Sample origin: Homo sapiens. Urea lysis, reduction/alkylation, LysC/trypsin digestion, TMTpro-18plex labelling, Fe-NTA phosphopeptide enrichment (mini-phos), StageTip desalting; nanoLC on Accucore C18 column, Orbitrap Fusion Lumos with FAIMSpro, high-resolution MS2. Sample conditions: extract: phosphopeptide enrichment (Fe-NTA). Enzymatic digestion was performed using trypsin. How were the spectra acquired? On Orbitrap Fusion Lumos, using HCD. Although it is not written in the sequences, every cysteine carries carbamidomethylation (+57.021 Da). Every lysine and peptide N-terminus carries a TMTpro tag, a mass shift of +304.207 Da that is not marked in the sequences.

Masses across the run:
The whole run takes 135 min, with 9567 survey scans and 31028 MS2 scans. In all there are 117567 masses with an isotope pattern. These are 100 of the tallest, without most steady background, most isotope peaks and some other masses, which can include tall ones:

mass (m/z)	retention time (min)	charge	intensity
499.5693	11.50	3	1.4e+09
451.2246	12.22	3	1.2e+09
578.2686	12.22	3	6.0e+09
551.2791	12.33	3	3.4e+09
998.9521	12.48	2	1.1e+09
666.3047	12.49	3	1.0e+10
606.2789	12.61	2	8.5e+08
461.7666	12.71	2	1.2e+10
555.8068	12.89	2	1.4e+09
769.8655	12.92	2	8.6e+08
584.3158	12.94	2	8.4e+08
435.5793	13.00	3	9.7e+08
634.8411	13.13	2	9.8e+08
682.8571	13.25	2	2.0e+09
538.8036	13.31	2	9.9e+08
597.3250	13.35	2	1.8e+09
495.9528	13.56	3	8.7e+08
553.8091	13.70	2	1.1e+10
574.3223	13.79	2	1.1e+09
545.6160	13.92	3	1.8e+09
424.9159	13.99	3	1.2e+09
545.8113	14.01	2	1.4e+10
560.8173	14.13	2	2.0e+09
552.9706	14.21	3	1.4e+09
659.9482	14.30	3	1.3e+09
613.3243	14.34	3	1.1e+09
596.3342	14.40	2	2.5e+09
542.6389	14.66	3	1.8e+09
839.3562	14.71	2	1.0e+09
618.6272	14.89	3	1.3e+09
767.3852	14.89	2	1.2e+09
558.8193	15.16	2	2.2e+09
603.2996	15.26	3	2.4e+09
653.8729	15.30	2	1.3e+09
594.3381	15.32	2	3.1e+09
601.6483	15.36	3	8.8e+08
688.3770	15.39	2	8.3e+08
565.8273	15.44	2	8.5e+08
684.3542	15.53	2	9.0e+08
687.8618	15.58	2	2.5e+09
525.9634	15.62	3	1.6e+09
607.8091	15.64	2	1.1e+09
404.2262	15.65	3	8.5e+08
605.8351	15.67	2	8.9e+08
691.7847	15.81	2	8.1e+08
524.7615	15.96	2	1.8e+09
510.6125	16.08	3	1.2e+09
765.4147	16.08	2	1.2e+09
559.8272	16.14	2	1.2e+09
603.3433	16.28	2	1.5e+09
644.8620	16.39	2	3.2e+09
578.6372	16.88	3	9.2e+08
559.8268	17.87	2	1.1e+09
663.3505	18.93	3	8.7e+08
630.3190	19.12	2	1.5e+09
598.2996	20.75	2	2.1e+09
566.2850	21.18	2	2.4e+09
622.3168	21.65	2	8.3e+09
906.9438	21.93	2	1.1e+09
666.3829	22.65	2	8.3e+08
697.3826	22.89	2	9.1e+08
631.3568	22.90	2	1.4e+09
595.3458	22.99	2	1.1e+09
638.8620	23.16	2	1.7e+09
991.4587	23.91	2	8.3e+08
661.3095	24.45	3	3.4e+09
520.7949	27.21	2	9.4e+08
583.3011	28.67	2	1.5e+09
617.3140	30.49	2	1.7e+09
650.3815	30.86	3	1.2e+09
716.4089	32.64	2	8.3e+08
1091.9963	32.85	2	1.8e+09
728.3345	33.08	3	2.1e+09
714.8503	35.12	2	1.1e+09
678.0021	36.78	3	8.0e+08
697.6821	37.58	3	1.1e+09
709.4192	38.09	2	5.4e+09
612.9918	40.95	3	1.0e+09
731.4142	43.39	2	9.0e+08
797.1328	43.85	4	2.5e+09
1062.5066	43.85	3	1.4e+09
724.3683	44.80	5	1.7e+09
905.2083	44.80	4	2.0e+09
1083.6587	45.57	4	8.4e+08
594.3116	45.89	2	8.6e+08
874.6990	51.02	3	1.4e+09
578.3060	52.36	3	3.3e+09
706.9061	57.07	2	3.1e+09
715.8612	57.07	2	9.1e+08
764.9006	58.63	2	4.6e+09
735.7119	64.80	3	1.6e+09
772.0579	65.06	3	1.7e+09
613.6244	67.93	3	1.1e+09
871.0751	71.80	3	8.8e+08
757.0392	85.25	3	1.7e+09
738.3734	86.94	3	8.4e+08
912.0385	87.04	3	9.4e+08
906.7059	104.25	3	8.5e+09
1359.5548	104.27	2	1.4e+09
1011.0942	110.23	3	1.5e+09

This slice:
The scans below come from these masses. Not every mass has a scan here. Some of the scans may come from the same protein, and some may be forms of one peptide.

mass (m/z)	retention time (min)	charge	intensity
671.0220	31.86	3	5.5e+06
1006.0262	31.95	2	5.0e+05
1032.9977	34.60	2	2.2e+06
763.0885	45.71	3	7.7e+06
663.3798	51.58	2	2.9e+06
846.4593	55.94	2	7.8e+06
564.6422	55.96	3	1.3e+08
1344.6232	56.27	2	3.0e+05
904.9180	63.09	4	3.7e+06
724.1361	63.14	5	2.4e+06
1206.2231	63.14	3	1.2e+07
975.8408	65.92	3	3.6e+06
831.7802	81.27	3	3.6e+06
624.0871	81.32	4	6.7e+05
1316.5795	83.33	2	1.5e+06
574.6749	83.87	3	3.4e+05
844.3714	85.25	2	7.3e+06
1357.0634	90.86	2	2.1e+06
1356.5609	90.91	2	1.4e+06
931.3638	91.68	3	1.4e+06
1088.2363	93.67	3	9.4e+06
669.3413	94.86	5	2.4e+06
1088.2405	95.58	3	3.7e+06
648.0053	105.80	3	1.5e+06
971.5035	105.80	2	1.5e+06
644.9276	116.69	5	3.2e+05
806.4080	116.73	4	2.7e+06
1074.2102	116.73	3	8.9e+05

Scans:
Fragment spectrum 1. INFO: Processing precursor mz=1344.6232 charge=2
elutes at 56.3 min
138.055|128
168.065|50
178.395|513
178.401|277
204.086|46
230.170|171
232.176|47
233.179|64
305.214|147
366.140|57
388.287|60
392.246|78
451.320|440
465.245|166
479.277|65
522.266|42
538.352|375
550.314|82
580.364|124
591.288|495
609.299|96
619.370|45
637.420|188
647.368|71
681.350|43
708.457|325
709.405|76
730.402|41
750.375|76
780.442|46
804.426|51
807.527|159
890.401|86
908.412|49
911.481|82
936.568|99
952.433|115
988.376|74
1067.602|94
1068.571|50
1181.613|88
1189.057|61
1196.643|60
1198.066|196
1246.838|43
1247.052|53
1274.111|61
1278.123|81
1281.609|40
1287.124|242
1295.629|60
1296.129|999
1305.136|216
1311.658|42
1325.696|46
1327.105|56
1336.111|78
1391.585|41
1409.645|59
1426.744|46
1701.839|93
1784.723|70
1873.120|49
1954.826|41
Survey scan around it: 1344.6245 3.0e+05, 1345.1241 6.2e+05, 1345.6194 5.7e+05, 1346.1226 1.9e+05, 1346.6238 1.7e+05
Candidates:
1. SSAMS(+79.97)SDGSLAENGVMAEEK: 65%
2. SSAMSS(+79.97)DGSLAENGVMAEEK: 30%
The doubt is over which residue is modified.
Ions assigned, assuming the first: 451.320: y1 +K, 580.364: y2 +E, 709.405: y3 +E, 780.442: y4 +A, 911.481: y5 +M, 1181.613: y8 +NGV, 392.246: b1 +S, 479.277: b2 +S, 550.314: b3 +A, 681.350: b4 +M, 750.375: b5-H3PO4, 952.433: b7-H3PO4, 1409.645: b12-H3PO4, 1295.629: precursor-H3PO4^2, 1336.111: precursor-NH3^2, 305.214: cleaved tag

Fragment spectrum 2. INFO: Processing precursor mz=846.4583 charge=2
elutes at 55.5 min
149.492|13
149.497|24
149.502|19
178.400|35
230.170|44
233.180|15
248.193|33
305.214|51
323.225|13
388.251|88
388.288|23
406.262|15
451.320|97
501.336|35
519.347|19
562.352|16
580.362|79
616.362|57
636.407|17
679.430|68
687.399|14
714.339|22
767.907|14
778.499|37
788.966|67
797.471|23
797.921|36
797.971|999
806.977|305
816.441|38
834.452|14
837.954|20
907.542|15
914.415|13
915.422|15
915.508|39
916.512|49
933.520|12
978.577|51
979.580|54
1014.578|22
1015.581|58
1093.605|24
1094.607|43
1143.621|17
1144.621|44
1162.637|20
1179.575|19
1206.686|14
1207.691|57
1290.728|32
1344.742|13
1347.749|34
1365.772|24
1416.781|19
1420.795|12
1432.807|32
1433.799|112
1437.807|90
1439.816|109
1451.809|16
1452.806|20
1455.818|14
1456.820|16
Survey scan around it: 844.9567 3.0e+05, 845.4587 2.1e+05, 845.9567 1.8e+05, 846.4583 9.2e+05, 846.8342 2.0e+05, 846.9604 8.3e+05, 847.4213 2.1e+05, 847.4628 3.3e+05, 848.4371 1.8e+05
Candidates:
1. T(+79.97)LDAEVVEK: 99%
Ions assigned: 451.320: y1 +K, 580.362: y2 +E, 679.430: y3 +V, 778.499: y4 +V, 907.542: y5 +E, 978.577: y6 +A, 1093.605: y7 +D, 1206.686: y8 +L, 714.339: b3 +T(+79.97)LD, 914.415: b5 +AE, 562.352: y2-H2O, 501.336: b2-H3PO4, 616.362: b3-H3PO4, 687.399: b4-H3PO4, 816.441: b5-H3PO4, 915.508: b6-H3PO4, 1014.578: b7-H3PO4, 1143.621: b8-H3PO4, 797.471: precursor-H3PO4^2, 305.214: cleaved tag, 979.580: y6+i

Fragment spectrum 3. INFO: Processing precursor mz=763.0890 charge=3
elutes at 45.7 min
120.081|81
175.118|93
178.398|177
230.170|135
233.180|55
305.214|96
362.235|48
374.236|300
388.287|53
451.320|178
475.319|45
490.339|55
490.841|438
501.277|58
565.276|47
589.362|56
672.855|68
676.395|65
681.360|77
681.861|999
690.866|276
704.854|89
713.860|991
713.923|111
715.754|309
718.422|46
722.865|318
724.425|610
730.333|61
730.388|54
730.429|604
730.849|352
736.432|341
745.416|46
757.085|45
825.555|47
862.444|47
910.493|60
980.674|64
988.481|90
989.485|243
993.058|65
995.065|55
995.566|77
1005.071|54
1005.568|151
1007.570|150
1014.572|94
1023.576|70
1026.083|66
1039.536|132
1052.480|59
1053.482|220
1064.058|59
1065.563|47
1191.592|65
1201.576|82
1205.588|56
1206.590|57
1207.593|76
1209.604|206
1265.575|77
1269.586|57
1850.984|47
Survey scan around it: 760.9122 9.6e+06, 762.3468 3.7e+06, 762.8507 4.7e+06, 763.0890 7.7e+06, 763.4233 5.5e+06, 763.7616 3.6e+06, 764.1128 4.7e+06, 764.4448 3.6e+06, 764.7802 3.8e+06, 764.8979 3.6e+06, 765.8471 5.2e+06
Candidates:
1. GLNSSFETS(+79.97)PKK: 90%
2. GLNSSFET(+79.97)SPKK: 5%
The doubt is over which residue is modified.
Ions assigned, assuming the first: 451.320: y1 +K, 980.674: y3 +PK, 490.841: y3^2, 362.235: b1 +G, 475.319: b2 +L, 589.362: b3 +N, 676.395: b4 +S, 910.493: b6 +SF, 1039.536: b7 +E, 745.416: b5-H2O, 1209.604: b9-H3PO4, 730.429: precursor-H3PO4^3, 757.085: precursor-H2O^3, 120.081: imm. F, 305.214: cleaved tag

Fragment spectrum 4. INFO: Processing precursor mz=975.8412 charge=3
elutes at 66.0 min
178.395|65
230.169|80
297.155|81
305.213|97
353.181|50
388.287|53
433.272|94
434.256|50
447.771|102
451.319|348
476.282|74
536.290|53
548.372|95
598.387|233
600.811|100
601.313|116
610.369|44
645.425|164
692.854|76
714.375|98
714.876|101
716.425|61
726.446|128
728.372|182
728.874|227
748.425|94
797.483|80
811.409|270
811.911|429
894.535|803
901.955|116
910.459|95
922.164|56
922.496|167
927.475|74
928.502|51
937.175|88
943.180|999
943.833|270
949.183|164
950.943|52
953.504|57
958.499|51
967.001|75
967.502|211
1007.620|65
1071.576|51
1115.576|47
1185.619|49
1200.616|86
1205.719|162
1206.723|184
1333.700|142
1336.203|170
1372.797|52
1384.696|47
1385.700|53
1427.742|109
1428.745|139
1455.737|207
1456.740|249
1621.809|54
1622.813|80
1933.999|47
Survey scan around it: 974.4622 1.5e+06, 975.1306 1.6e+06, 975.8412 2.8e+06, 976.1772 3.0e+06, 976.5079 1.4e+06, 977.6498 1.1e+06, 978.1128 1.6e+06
Candidates:
1. EASRPPEEPSAPS(+79.97)PTLPAQFK selected as M+1: 99%
Ions assigned: 451.319: y1 +K, 598.387: y2 +F, 726.446: y3 +Q, 797.483: y4 +A, 894.535: y5 +P, 447.771: y5^2, 1007.620: y6 +L, 1205.719: y8 +PT, 927.475: y14^2, 434.256: b1 +E, 748.425: b4 +ASR, 1071.576: b7 +PPE, 536.290: b7^2, 1200.616: b8 +E, 600.811: b8^2, 1384.696: b10 +PS, 692.854: b10^2, 1455.737: b11 +A, 728.372: b11^2, 1621.809: b13-H3PO4, 811.409: b13-H3PO4^2, 910.459: b15-H3PO4^2, 950.943: b15-NH3^2, 967.001: b16-H3PO4^2, 1427.742: a11, 297.155: PAQ internal, 353.181: PSAP internal, 305.213: cleaved tag, 601.313: b8^2+i, 728.874: b11^2+i, 811.911: b13-H3PO4^2+i, 967.502: b16-H3PO4^2+i, 1206.723: y8+i, 1385.700: b10+i, 1428.745: a11+i, 1456.740: b11+i, 1622.813: b13-H3PO4+i

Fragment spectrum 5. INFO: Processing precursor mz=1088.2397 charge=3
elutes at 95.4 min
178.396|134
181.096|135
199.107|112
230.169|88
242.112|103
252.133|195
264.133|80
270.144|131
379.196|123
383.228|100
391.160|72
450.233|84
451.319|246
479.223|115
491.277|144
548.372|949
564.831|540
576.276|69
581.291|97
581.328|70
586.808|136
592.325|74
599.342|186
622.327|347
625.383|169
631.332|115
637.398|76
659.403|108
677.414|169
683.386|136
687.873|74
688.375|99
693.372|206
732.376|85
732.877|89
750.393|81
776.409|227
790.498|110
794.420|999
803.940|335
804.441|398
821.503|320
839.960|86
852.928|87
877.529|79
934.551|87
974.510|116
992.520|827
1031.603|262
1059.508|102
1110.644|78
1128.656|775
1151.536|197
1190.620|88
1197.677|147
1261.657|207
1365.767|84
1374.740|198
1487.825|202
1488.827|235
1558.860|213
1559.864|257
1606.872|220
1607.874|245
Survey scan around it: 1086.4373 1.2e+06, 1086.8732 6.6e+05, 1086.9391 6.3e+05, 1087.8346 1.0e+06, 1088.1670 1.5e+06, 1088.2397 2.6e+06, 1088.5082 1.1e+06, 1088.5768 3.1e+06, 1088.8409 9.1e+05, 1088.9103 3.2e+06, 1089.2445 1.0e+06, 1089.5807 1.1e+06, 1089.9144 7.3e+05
Candidates:
1. ADTTTPTPTAILAPGSPAS(+79.97)PPGSLEPK: 99%
Ions assigned: 451.319: y1 +K, 548.372: y2 +P, 677.414: y3 +E, 790.498: y4 +L, 877.529: y5 +S, 934.551: y6 +G, 1031.603: y7 +P, 1128.656: y8 +P, 564.831: y8^2, 732.376: y11^2 +PAS(+79.97), 852.928: y14^2 +PGS, 491.277: b2 +AD, 592.325: b3 +T, 693.372: b4 +T, 794.420: b5 +T, 992.520: b7 +PT, 1190.620: b9 +PT, 1261.657: b10 +A, 1374.740: b11 +I, 1487.825: b12 +L, 1558.860: b13 +A, 659.403: y3-H2O, 1110.644: y8-H2O, 1197.677: y9-H3PO4, 599.342: y9-H3PO4^2, 1365.767: y11-H3PO4, 683.386: y11-H3PO4^2, 1606.872: y14-H3PO4, 803.940: y14-H3PO4^2, 776.409: b5-H2O, 974.510: b7-H2O, 181.096: TP-H2O internal, 199.107: TP internal, 242.112: PGS internal, 252.133: PPG internal, 270.144: PTA internal, 383.228: PTAI internal, 581.291: PPGSLE internal, 581.328: PTPTAI internal, 732.877: y11^2+i, 804.441: y14-H3PO4^2+i, 1488.827: b12+i, 1559.864: b13+i, 1607.874: y14-H3PO4+i

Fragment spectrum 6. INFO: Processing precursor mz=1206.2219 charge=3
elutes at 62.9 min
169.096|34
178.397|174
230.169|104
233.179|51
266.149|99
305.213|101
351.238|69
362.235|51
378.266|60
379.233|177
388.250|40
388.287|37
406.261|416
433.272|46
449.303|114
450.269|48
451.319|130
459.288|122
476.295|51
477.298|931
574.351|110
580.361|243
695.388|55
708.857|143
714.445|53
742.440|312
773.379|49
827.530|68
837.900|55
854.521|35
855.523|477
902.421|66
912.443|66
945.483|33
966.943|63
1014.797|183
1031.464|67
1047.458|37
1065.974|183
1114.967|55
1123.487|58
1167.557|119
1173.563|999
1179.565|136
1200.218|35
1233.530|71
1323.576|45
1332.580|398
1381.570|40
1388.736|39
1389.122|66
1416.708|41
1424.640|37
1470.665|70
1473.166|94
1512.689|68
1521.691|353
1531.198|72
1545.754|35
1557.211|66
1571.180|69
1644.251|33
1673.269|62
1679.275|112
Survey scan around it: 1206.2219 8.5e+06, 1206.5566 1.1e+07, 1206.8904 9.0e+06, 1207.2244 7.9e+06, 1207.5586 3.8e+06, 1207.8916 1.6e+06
Candidates:
1. TAPPALPTGYDS(+79.97)EEEEESRPMSYDEK: 99%
Ions assigned: 451.319: y1 +K, 580.361: y2 +E, 695.388: y3 +D, 945.483: y5 +SY, 1416.708: y9, 708.857: y9^2, 1545.754: y10 +E, 773.379: y10^2, 837.900: y11^2 +E, 902.421: y12^2 +E, 966.943: y13^2 +E, 1031.464: y14^2 +E, 1114.967: y15^2 +S(+79.97), 1381.570: y20^2, 1047.458: y24^3, 406.261: b1 +T, 477.298: b2 +A, 574.351: b3 +P, 742.440: b5 +PA, 855.523: b6 +L, 1388.736: b11, 1065.974: y15-H3PO4^2, 1123.487: y16-H3PO4^2, 1233.530: y18-H3PO4^2, 1332.580: y20-H3PO4^2, 1389.122: y21-H3PO4^2, 1424.640: y22-H3PO4^2, 1473.166: y23-H3PO4^2, 1521.691: y24-H3PO4^2, 1557.211: y25-H3PO4^2, 459.288: b2-H2O, 378.266: a1, 449.303: a2, 714.445: a5, 827.530: a6, 1200.218: precursor-H2O^3, 169.096: AP internal, 266.149: APP internal, 379.233: PPAL internal, 305.213: cleaved tag

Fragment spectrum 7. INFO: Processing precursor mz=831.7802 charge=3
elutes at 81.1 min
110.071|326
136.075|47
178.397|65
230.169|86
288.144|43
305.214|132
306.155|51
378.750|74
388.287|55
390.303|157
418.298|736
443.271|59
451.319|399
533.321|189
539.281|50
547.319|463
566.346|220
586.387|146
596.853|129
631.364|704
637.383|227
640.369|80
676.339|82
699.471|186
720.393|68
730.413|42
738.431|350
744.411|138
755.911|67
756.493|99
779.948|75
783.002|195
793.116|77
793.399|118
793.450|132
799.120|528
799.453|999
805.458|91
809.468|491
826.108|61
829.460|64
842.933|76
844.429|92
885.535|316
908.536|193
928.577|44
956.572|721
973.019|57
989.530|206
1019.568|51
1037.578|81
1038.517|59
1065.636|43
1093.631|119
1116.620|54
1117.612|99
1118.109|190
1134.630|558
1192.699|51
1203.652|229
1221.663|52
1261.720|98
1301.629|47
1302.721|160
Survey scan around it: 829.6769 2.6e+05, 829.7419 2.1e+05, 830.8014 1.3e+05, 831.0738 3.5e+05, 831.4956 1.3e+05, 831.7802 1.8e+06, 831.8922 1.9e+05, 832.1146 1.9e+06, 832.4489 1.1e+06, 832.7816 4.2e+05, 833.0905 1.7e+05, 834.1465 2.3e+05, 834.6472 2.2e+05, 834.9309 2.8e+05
Candidates:
1. LPALGEAHVS(+79.97)PEVATADK: 99%
Ions assigned: 451.319: y1 +K, 566.346: y2 +D, 637.383: y3 +A, 738.431: y4 +T, 809.468: y5 +A, 908.536: y6 +V, 1037.578: y7 +E, 1134.630: y8 +P, 1301.629: y9 +S(+79.97), 1038.517: y17^2, 418.298: b1 +L, 586.387: b3 +PA, 699.471: b4 +L, 756.493: b5 +G, 885.535: b6 +E, 956.572: b7 +A, 1093.631: b8 +H, 547.319: b8^2, 1192.699: b9 +V, 596.853: b9^2, 793.399: b12^2 +S(+79.97)PE, 842.933: b13^2 +V, 1019.568: y7-H2O, 1116.620: y8-H2O, 1117.612: y8-NH3, 1203.652: y9-H3PO4, 1302.721: y10-H3PO4, 720.393: y11-H3PO4^2, 755.911: y12-H3PO4^2, 989.530: y17-H3PO4^2, 1261.720: b10-H3PO4, 631.364: b10-H3PO4^2, 744.411: b12-H3PO4^2, 829.460: b14-H3PO4^2, 973.019: b17-H3PO4^2, 390.303: a1, 928.577: a7, 1065.636: a8, 799.120: precursor-H3PO4^3, 826.108: precursor-NH3^3, 539.281: PALGEA internal, 110.071: imm. H, 305.214: cleaved tag, 799.453: precursor-H3PO4^3+i

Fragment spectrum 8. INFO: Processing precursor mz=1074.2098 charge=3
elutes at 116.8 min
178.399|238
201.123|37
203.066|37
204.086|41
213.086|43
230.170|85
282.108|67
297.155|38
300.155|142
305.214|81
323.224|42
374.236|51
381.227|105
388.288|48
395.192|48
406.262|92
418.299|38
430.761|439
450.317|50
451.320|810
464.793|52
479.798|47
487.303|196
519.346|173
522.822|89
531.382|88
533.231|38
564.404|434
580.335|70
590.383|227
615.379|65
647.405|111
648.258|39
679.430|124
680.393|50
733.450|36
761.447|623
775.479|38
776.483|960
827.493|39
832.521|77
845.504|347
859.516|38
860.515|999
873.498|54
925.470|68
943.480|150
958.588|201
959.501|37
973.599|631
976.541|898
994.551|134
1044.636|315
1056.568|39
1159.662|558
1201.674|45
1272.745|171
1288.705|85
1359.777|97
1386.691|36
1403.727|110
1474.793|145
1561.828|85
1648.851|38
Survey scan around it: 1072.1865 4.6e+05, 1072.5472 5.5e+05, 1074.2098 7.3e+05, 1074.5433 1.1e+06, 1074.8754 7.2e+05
Candidates:
1. TLAGNVIADLSDSSADSENLS(+79.97)PDIK: 99%
Ions assigned: 451.320: y1 +K, 564.404: y2 +I, 679.430: y3 +D, 776.483: y4 +P, 943.480: y5 +S(+79.97), 1056.568: y6 +L, 1386.691: y9 +SEN, 406.262: b1 +T, 519.346: b2 +L, 590.383: b3 +A, 647.405: b4 +G, 761.447: b5 +N, 860.515: b6 +V, 973.599: b7 +I, 1044.636: b8 +A, 1159.662: b9 +D, 1272.745: b10 +L, 1359.777: b11 +S, 1474.793: b12 +D, 1561.828: b13 +S, 845.504: y5-H3PO4, 925.470: y5-H2O, 958.588: y6-H3PO4, 479.798: y6-H3PO4^2, 1201.674: y8-H3PO4, 1288.705: y9-H3PO4, 1403.727: y10-H3PO4, 733.450: a5, 832.521: a6, 201.123: LS internal, 203.066: SD internal, 213.086: PD internal, 300.155: IAD internal, 305.214: cleaved tag

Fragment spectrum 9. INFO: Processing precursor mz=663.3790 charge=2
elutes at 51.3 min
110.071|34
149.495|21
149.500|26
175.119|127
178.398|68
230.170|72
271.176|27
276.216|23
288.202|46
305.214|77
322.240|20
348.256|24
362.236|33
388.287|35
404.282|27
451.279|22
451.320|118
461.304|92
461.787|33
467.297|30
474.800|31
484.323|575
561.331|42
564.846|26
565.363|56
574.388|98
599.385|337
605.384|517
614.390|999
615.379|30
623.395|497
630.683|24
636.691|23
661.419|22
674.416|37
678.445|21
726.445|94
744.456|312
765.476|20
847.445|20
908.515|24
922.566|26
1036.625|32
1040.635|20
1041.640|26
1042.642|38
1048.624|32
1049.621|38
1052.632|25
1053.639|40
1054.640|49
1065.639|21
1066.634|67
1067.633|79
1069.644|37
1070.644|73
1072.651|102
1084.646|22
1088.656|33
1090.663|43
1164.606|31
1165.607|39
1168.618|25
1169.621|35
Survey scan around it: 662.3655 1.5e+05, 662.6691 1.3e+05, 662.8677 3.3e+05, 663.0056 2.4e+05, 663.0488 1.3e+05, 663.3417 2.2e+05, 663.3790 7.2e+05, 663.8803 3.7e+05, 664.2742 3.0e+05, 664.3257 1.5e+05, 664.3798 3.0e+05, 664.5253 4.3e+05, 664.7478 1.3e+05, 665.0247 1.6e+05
Candidates:
1. GVIST(+79.97)PVIR: 98%
Ions assigned: 175.119: y1 +R, 288.202: y2 +I, 484.323: y4 +PV, 362.236: b1 +G, 461.304: b2 +V, 574.388: b3 +I, 661.419: b4 +S, 271.176: y2-NH3, 467.297: y4-NH3, 847.445: y7-H2O, 744.456: b5-H3PO4, 614.390: precursor-H3PO4^2, 305.214: cleaved tag

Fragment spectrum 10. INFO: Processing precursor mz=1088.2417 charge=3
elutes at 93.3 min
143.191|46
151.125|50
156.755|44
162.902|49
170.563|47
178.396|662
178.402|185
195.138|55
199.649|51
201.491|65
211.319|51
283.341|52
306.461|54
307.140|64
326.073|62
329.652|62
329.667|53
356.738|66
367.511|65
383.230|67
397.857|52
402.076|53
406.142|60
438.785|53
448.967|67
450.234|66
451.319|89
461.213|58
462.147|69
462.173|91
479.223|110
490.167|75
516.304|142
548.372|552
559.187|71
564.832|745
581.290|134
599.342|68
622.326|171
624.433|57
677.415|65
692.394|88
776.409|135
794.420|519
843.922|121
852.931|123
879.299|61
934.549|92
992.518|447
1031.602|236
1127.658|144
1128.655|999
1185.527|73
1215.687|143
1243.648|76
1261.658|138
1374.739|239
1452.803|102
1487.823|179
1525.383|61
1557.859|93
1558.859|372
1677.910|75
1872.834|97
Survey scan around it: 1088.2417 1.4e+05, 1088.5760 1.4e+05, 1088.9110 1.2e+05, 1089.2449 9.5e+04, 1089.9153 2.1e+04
The same precursor as scan 5, but 2 min earlier. A modification may sit on another residue here, which would move the fragments between the two sites. The peaks in common include scan 5's y1, y2, y3, y6, y7, y8, y8^2 and y14^2.
Candidates:
1. ADTTTPTPTAILAPGS(+79.97)PASPPGSLEPK: 98%
Ions assigned: 451.319: y1 +K, 548.372: y2 +P, 677.415: y3 +E, 934.549: y6 +GSL, 1031.602: y7 +P, 516.304: y7^2, 1128.655: y8 +P, 564.832: y8^2, 1215.687: y9 +S, 692.394: y11^2 +PA, 852.931: y14^2 +PGS(+79.97), 794.420: b5, 992.518: b7 +PT, 1261.658: b10 +PTA, 1374.739: b11 +I, 1487.823: b12 +L, 1558.859: b13 +A, 599.342: y9-H2O^2, 1452.803: y12-H3PO4, 843.922: y14-H2O^2, 1677.910: y15-H3PO4, 776.409: b5-H2O, 1243.648: b10-H2O, 383.230: PTAI internal, 450.234: PASPP internal, 490.167: PGS(+79.97)PA internal, 581.290: PPGSLE internal

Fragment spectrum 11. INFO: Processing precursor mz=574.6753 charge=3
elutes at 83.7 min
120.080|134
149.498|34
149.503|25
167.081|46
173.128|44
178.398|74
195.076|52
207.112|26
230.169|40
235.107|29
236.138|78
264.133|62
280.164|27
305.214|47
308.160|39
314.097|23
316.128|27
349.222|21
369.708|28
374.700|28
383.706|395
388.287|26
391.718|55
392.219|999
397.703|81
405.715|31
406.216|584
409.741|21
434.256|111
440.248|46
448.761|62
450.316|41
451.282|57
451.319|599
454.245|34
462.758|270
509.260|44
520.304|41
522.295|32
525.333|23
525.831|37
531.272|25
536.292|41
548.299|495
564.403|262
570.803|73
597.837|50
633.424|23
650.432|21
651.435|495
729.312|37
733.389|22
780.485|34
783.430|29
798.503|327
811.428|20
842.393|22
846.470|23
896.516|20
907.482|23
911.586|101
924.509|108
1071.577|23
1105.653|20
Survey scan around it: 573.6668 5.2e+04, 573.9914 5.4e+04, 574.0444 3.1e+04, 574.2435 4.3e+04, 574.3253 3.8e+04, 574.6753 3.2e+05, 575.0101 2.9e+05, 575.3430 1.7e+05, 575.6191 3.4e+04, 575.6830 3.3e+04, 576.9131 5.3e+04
Candidates:
1. ENPS(-18.01)PLFSIK: 85%
Ions assigned: 451.319: y1 +K, 564.403: y2 +I, 651.435: y3 +S, 798.503: y4 +F, 911.586: y5 +L, 434.256: b1 +E, 548.299: b2 +N, 811.428: b5 +PS(-18.01)P, 924.509: b6 +L, 1071.577: b7 +F, 633.424: y3-H2O, 531.272: b2-NH3, 907.482: b6-NH3, 520.304: a2, 783.430: a5, 896.516: a6, 167.081: PS(-18.01) internal, 207.112: FS-CO internal, 235.107: FS internal, 264.133: PS(-18.01)P internal, 280.164: S(-18.01)PL internal, 120.080: imm. F, 305.214: cleaved tag

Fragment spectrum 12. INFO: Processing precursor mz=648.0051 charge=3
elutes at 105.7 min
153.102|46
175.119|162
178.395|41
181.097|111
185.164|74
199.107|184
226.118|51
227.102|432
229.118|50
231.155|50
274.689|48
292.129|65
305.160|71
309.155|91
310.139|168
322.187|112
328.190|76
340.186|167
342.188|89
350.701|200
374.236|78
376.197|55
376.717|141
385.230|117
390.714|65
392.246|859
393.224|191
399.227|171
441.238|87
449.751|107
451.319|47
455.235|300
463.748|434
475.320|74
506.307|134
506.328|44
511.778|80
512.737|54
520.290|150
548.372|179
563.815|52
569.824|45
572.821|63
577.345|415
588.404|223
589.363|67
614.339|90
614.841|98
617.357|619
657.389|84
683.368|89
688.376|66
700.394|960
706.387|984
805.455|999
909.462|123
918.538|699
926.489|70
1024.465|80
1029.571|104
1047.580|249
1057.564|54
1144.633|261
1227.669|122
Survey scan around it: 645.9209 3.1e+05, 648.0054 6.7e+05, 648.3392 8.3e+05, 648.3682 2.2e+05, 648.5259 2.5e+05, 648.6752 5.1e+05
Candidates:
1. SPQT(+79.97)PELVEALAFR: 99%
Ions assigned: 175.119: y1 +R, 322.187: y2 +F, 393.224: y3 +A, 506.307: y4 +L, 577.345: y5 +A, 706.387: y6 +E, 805.455: y7 +V, 918.538: y8 +L, 1047.580: y9 +E, 1144.633: y10 +P, 572.821: y10^2, 392.246: b1 +S, 617.357: b3 +PQ, 1024.465: b6 +T(+79.97)PE, 305.160: y2-NH3, 376.197: y3-NH3, 688.376: y6-H2O, 1029.571: y9-H2O, 563.815: y10-H2O^2, 1227.669: y11-H3PO4, 614.339: y11-H3PO4^2, 700.394: b4-H3PO4, 926.489: b6-H3PO4, 589.363: a3, 199.107: PE-CO internal, 226.118: PQ internal, 227.102: PE internal, 229.118: VE internal, 340.186: PEL internal, 614.841: y11-H3PO4^2+i

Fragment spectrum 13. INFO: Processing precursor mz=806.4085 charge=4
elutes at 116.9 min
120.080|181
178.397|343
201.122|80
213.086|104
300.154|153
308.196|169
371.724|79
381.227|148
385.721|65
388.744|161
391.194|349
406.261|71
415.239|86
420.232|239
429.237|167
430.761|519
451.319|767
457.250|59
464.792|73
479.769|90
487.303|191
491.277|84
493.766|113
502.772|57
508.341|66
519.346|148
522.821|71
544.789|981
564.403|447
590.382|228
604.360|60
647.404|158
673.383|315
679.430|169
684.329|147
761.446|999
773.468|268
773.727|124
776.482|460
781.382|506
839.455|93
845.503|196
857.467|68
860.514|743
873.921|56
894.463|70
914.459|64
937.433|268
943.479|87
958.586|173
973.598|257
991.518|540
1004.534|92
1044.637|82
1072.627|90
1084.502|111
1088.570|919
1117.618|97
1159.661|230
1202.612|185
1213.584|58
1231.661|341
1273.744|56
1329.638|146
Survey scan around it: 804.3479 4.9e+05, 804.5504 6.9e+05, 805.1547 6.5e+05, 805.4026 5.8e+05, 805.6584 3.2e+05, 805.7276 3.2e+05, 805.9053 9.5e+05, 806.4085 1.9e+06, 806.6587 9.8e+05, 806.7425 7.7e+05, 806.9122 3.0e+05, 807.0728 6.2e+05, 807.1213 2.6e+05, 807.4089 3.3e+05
Candidates:
1. TLAGNVIADLSDSSADSENLS(+79.97)PDIK selected as M+2: 98%
Ions assigned: 451.319: y1 +K, 564.403: y2 +I, 679.430: y3 +D, 776.482: y4 +P, 388.744: y4^2, 943.479: y5 +S(+79.97), 406.261: b1 +T, 519.346: b2 +L, 590.382: b3 +A, 647.404: b4 +G, 761.446: b5 +N, 860.514: b6 +V, 973.598: b7 +I, 1044.637: b8 +A, 1159.661: b9 +D, 845.503: y5-H3PO4, 958.586: y6-H3PO4, 1072.627: y7-H3PO4, 300.154: IAD internal

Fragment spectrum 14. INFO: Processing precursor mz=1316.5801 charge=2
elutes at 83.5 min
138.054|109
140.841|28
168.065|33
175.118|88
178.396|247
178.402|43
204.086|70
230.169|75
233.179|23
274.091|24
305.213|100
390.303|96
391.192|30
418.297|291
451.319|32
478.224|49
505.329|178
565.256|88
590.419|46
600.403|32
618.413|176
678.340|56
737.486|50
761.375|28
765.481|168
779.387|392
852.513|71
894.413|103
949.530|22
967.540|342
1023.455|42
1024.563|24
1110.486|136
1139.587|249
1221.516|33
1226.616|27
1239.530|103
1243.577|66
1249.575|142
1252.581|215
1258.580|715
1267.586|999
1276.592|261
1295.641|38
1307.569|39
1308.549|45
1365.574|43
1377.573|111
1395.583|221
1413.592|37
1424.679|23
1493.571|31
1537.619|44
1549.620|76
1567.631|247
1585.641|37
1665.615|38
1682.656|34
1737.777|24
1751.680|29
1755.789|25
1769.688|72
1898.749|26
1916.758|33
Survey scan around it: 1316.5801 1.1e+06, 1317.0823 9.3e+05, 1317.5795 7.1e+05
Candidates:
1. LSLFSDGDSS(+79.97)ESEDTLSSSER: 98%
Ions assigned: 175.118: y1 +R, 391.192: y3 +SE, 478.224: y4 +S, 565.256: y5 +S, 678.340: y6 +L, 779.387: y7 +T, 894.413: y8 +D, 1023.455: y9 +E, 1110.486: y10 +S, 1239.530: y11 +E, 1493.571: y13 +SS(+79.97), 1665.615: y15 +GD, 418.297: b1 +L, 505.329: b2 +S, 618.413: b3 +L, 765.481: b4 +F, 852.513: b5 +S, 967.540: b6 +D, 1024.563: b7 +G, 1139.587: b8 +D, 1226.616: b9 +S, 761.375: y7-H2O, 1221.516: y11-H2O, 1308.549: y12-H3PO4, 1395.583: y13-H3PO4, 1567.631: y15-H3PO4, 1682.656: y16-H3PO4, 1769.688: y17-H3PO4, 1916.758: y18-H3PO4, 600.403: b3-H2O, 949.530: b6-H2O, 1295.641: b10-H3PO4, 1424.679: b11-H3PO4, 1755.789: b14-H3PO4, 390.303: a1, 590.419: a3, 737.486: a4, 1267.586: precursor-H3PO4^2, 1307.569: precursor-H2O^2, 305.213: cleaved tag

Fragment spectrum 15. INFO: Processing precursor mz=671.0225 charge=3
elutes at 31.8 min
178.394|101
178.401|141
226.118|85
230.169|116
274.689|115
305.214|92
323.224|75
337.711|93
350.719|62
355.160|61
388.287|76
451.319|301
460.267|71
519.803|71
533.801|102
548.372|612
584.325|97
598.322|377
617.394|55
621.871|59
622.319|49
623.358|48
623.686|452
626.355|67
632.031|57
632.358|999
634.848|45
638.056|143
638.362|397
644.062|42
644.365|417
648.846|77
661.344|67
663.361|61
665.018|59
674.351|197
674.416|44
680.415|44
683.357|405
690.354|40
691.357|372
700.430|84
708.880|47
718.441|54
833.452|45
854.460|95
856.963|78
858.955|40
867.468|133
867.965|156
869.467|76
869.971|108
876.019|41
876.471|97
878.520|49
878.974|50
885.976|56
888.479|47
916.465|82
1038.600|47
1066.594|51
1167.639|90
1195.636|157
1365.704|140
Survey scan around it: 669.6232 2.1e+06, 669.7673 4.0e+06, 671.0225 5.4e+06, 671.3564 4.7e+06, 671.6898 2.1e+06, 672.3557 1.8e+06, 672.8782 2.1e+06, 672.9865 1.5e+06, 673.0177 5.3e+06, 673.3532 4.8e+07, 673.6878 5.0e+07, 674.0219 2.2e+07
Candidates:
1. RGLNSSFETS(+79.97)PK: 99%
Ions assigned: 451.319: y1 +K, 548.372: y2 +P, 274.689: y2^2, 460.267: b6^2, 1066.594: b7 +F, 533.801: b7^2, 1195.636: b8 +E, 598.322: b8^2, 648.846: b9^2 +T, 617.394: y3-H3PO4, 718.441: y4-H3PO4, 1365.704: b10-H3PO4, 683.357: b10-H3PO4^2, 1038.600: a7, 1167.639: a8, 638.362: precursor-H3PO4^3, 665.018: precursor-H2O^3, 305.214: cleaved tag

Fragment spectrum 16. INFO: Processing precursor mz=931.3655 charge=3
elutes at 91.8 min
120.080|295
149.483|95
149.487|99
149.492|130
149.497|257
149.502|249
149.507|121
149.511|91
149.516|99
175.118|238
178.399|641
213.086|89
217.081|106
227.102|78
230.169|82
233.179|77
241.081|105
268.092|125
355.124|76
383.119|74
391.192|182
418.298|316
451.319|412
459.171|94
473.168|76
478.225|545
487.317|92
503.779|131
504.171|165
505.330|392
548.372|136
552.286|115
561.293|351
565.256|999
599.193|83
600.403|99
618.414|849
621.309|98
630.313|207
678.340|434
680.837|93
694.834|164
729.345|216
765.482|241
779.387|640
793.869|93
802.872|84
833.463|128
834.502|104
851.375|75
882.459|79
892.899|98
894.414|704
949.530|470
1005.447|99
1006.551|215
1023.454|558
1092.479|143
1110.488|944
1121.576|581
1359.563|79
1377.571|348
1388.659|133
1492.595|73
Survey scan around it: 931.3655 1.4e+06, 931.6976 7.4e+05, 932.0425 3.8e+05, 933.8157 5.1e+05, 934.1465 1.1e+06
Compared with scan 14, this peptide measures about 159.93 Da heavier. Shared peaks include scan 14's y3, y4, y5, y6, y7, y8, y9 and y10.
Candidates:
1. LSLFS(+79.97)DGDS(+79.97)S(+79.97)ESEDTLSSSER: 50%
2. LSLFS(+79.97)DGDSS(+79.97)ES(+79.97)EDTLSSSER: 35%
3. LSLFS(+79.97)DGDS(+79.97)SES(+79.97)EDTLSSSER: 10%
The doubt is over which residue is modified.
Ions assigned, assuming the first: 175.118: y1 +R, 391.192: y3 +SE, 478.225: y4 +S, 565.256: y5 +S, 678.340: y6 +L, 779.387: y7 +T, 894.414: y8 +D, 1023.454: y9 +E, 1110.488: y10 +S, 418.298: b1 +L, 505.330: b2 +S, 618.414: b3 +L, 765.482: b4 +F, 1005.447: y9-H2O, 1092.479: y10-H2O, 487.317: b2-H2O, 600.403: b3-H2O, 834.502: b5-H3PO4, 949.530: b6-H3PO4, 1006.551: b7-H3PO4, 1121.576: b8-H3PO4, 217.081: ES internal, 120.080: imm. F

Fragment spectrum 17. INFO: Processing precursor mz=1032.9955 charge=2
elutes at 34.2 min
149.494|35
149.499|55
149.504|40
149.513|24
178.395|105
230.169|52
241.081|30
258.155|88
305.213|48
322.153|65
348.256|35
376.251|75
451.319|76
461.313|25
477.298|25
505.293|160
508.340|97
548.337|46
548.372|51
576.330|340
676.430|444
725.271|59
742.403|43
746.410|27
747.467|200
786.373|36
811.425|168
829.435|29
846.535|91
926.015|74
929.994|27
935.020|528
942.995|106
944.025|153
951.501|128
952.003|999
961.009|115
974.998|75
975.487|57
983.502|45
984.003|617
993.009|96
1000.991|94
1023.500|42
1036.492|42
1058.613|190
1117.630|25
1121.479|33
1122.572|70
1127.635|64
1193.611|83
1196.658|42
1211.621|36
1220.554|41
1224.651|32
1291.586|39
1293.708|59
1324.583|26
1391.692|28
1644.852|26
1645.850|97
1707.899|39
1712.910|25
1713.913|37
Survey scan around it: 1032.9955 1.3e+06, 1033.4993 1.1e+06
Candidates:
1. AEAPS(+79.97)S(+79.97)PDVAPAGK: 99%
Ions assigned: 451.319: y1 +K, 508.340: y2 +G, 676.430: y4 +PA, 747.467: y5 +A, 846.535: y6 +V, 1058.613: y8 +PD, 376.251: b1 +A, 505.293: b2 +E, 576.330: b3 +A, 1127.635: y9-H3PO4, 1391.692: y11-H3PO4, 742.403: b5-H3PO4, 1121.479: b8-H3PO4, 1220.554: b9-H3PO4, 1291.586: b10-H3PO4, 348.256: a1, 477.298: a2, 548.337: a3, 984.003: precursor-H3PO4^2, 305.213: cleaved tag

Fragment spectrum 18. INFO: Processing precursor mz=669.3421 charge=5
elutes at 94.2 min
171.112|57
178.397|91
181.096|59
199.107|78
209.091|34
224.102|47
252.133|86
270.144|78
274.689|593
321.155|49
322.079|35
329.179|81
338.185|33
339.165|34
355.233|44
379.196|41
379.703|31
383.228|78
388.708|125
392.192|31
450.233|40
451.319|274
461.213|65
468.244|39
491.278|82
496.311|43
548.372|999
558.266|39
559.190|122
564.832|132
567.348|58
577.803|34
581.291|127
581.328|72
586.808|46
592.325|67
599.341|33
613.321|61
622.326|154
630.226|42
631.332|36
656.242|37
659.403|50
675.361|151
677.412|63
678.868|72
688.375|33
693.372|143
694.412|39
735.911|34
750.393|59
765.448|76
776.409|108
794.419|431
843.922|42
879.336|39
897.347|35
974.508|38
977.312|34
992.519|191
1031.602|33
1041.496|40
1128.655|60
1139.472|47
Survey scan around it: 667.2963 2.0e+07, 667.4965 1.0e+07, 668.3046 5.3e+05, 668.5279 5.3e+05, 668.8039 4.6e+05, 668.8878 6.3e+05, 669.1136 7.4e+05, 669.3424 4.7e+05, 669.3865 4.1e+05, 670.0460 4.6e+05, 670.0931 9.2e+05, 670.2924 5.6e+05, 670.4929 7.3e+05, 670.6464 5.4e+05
Candidates:
1. ADTTTPTPT(+79.97)AILAPGSPAS(+79.97)PPGSLEPK: 45%
2. ADTTTPTPTAILAPGS(+79.97)PAS(+79.97)PPGSLEPK: 20%
3. ADTTTPTPT(+79.97)AILAPGS(+79.97)PASPPGSLEPK: 15%
The doubt is over which residue is modified.
Ions assigned, assuming the first: 451.319: y1 +K, 548.372: y2 +P, 274.689: y2^2, 677.412: y3 +E, 1031.602: y7, 1128.655: y8 +P, 564.832: y8^2, 491.278: b2 +AD, 592.325: b3 +T, 693.372: b4 +T, 794.419: b5 +T, 992.519: b7 +PT, 659.403: y3-H2O, 599.341: y9-H3PO4^2, 843.922: y14-H2O^2, 675.361: b4-H2O, 776.409: b5-H2O, 974.508: b7-H2O, 171.112: TP-CO internal, 181.096: TP-H2O internal, 199.107: TP internal, 252.133: PPG internal, 339.165: PGSP internal, 581.291: PPGSLE internal

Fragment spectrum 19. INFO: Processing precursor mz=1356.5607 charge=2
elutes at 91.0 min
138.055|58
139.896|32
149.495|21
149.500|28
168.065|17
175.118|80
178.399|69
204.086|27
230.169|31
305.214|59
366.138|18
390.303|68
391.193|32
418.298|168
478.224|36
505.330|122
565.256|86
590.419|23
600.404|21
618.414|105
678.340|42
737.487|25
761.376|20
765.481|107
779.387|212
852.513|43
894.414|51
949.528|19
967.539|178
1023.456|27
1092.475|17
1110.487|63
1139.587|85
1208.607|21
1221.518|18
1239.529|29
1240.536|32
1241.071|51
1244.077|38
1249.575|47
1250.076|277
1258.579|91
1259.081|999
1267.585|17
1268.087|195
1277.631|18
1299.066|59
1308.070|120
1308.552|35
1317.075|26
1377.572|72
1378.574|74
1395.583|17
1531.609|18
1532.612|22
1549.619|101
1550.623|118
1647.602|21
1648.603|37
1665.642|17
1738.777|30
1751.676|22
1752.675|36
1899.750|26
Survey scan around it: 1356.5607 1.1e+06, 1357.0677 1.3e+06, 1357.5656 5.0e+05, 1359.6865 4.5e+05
Relative to scan 14, the neutral mass is about 79.96 Da heavier. The peaks in common include scan 14's y4, y5, y6, y7, y8, y9, y10 and y11.
Candidates:
1. LSLFSDGDS(+79.97)S(+79.97)ESEDTLSSSER: 98%
Ions assigned: 175.118: y1 +R, 391.193: y3 +SE, 478.224: y4 +S, 565.256: y5 +S, 678.340: y6 +L, 779.387: y7 +T, 894.414: y8 +D, 1023.456: y9 +E, 1110.487: y10 +S, 1239.529: y11 +E, 418.298: b1 +L, 505.330: b2 +S, 618.414: b3 +L, 765.481: b4 +F, 852.513: b5 +S, 967.539: b6 +D, 1139.587: b8 +GD, 761.376: y7-H2O, 1092.475: y10-H2O, 1221.518: y11-H2O, 1308.552: y12-H3PO4, 1647.602: y15-H3PO4, 600.404: b3-H2O, 949.528: b6-H2O, 1208.607: b9-H3PO4, 390.303: a1, 590.419: a3, 737.487: a4, 305.214: cleaved tag, 1240.536: y11+i, 1648.603: y15-H3PO4+i

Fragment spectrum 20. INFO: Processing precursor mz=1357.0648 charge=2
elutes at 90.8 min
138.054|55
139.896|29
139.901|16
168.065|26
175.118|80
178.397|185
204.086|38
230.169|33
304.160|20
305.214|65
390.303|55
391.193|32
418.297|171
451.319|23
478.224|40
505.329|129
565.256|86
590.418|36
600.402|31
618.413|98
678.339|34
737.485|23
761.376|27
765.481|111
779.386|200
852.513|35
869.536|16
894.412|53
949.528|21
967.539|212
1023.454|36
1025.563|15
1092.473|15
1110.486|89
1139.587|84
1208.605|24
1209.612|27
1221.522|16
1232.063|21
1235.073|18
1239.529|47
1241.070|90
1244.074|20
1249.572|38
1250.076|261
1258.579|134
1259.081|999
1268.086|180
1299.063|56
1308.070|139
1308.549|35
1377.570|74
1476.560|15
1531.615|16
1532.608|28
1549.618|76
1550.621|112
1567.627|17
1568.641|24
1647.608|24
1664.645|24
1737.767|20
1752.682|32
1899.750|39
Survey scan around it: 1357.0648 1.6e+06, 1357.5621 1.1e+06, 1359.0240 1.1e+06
Candidates:
1. LSLFSDGDS(+79.97)S(+79.97)ESEDTLSSSER selected as M+1: 98%
Ions assigned: 175.118: y1 +R, 304.160: y2 +E, 391.193: y3 +S, 478.224: y4 +S, 565.256: y5 +S, 678.339: y6 +L, 779.386: y7 +T, 894.412: y8 +D, 1023.454: y9 +E, 1110.486: y10 +S, 1239.529: y11 +E, 418.297: b1 +L, 505.329: b2 +S, 618.413: b3 +L, 765.481: b4 +F, 852.513: b5 +S, 967.539: b6 +D, 1139.587: b8 +GD, 761.376: y7-H2O, 1092.473: y10-H2O, 1221.522: y11-H2O, 1308.549: y12-H3PO4, 1647.608: y15-H3PO4, 600.402: b3-H2O, 949.528: b6-H2O, 1208.605: b9-H3PO4, 390.303: a1, 590.418: a3, 737.485: a4, 305.214: cleaved tag, 1209.612: b9-H3PO4+i

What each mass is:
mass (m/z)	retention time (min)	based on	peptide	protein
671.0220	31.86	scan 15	RGLNSSFETS(+79.97)PK	VRK3
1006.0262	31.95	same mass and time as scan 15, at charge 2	RGLNSSFETS(+79.97)PK	VRK3
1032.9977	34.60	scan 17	AEAPS(+79.97)S(+79.97)PDVAPAGK	PHRF1
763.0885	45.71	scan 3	GLNSSFETS(+79.97)PKK (site uncertain)	VRK3
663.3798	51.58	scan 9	GVIST(+79.97)PVIR	FAM120A
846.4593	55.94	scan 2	T(+79.97)LDAEVVEK	NELFA
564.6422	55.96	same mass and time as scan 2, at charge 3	T(+79.97)LDAEVVEK	NELFA
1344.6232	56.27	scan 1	SSAMS(+79.97)SDGSLAENGVMAEEK (site uncertain)	FAM120A
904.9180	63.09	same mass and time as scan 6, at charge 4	TAPPALPTGYDS(+79.97)EEEEESRPMSYDEK	BRD2
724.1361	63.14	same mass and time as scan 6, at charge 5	TAPPALPTGYDS(+79.97)EEEEESRPMSYDEK	BRD2
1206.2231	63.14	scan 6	TAPPALPTGYDS(+79.97)EEEEESRPMSYDEK	BRD2
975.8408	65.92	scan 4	EASRPPEEPSAPS(+79.97)PTLPAQFK selected as M+1	NELFA
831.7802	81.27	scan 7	LPALGEAHVS(+79.97)PEVATADK	PHRF1
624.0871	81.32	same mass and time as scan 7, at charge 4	LPALGEAHVS(+79.97)PEVATADK	PHRF1
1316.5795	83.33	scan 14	LSLFSDGDSS(+79.97)ESEDTLSSSER	VRK3
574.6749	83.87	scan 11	ENPS(-18.01)PLFSIK	PHRF1
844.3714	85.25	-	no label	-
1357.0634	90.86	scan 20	LSLFSDGDS(+79.97)S(+79.97)ESEDTLSSSER selected as M+1	VRK3
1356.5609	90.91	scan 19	LSLFSDGDS(+79.97)S(+79.97)ESEDTLSSSER	VRK3
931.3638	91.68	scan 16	LSLFS(+79.97)DGDS(+79.97)S(+79.97)ESEDTLSSSER (site uncertain)	VRK3
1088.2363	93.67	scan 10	ADTTTPTPTAILAPGS(+79.97)PASPPGSLEPK	BRD2
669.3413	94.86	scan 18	ADTTTPTPT(+79.97)AILAPGSPAS(+79.97)PPGSLEPK (site uncertain)	BRD2
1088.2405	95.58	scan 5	ADTTTPTPTAILAPGSPAS(+79.97)PPGSLEPK	BRD2
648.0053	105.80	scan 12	SPQT(+79.97)PELVEALAFR	FAM120A
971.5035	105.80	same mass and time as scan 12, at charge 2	SPQT(+79.97)PELVEALAFR	FAM120A
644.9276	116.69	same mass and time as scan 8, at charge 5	TLAGNVIADLSDSSADSENLS(+79.97)PDIK	N4BP1
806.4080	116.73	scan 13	TLAGNVIADLSDSSADSENLS(+79.97)PDIK selected as M+2	N4BP1
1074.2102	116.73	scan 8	TLAGNVIADLSDSSADSENLS(+79.97)PDIK	N4BP1

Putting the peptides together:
- Scans 1, 9 and 12: 3 peptides of Constitutive coactivator of PPAR-gamma-like protein 1 (FAM120A, Q9NZB2). These scans cover residues 652-665, 987-995 and 1040-1059 of its 1118 residues.
- Scans 2 and 4: 2 peptides of Negative elongation factor A (NELFA, Q9H3P2). These scans cover residues 277-285 and 351-371 of its 528 residues.
- Scans 3, 14, 15, 16, 19 and 20: 3 peptides of Serine/threonine-protein kinase VRK3 (VRK3, Q8IV63). These scans cover residues 50-62 and 74-94 of its 474 residues.
- Scans 5, 6, 10 and 18: 2 peptides of Bromodomain-containing protein 2 (BRD2, P25440). These scans cover residues 283-309 and 622-647 of its 801 residues.
- Scans 7, 11 and 17: 3 peptides of PHD and RING finger domain-containing protein 1 (PHRF1, Q9P1Y6). These scans cover residues 811-820, 1220-1237 and 1355-1368 of its 1649 residues.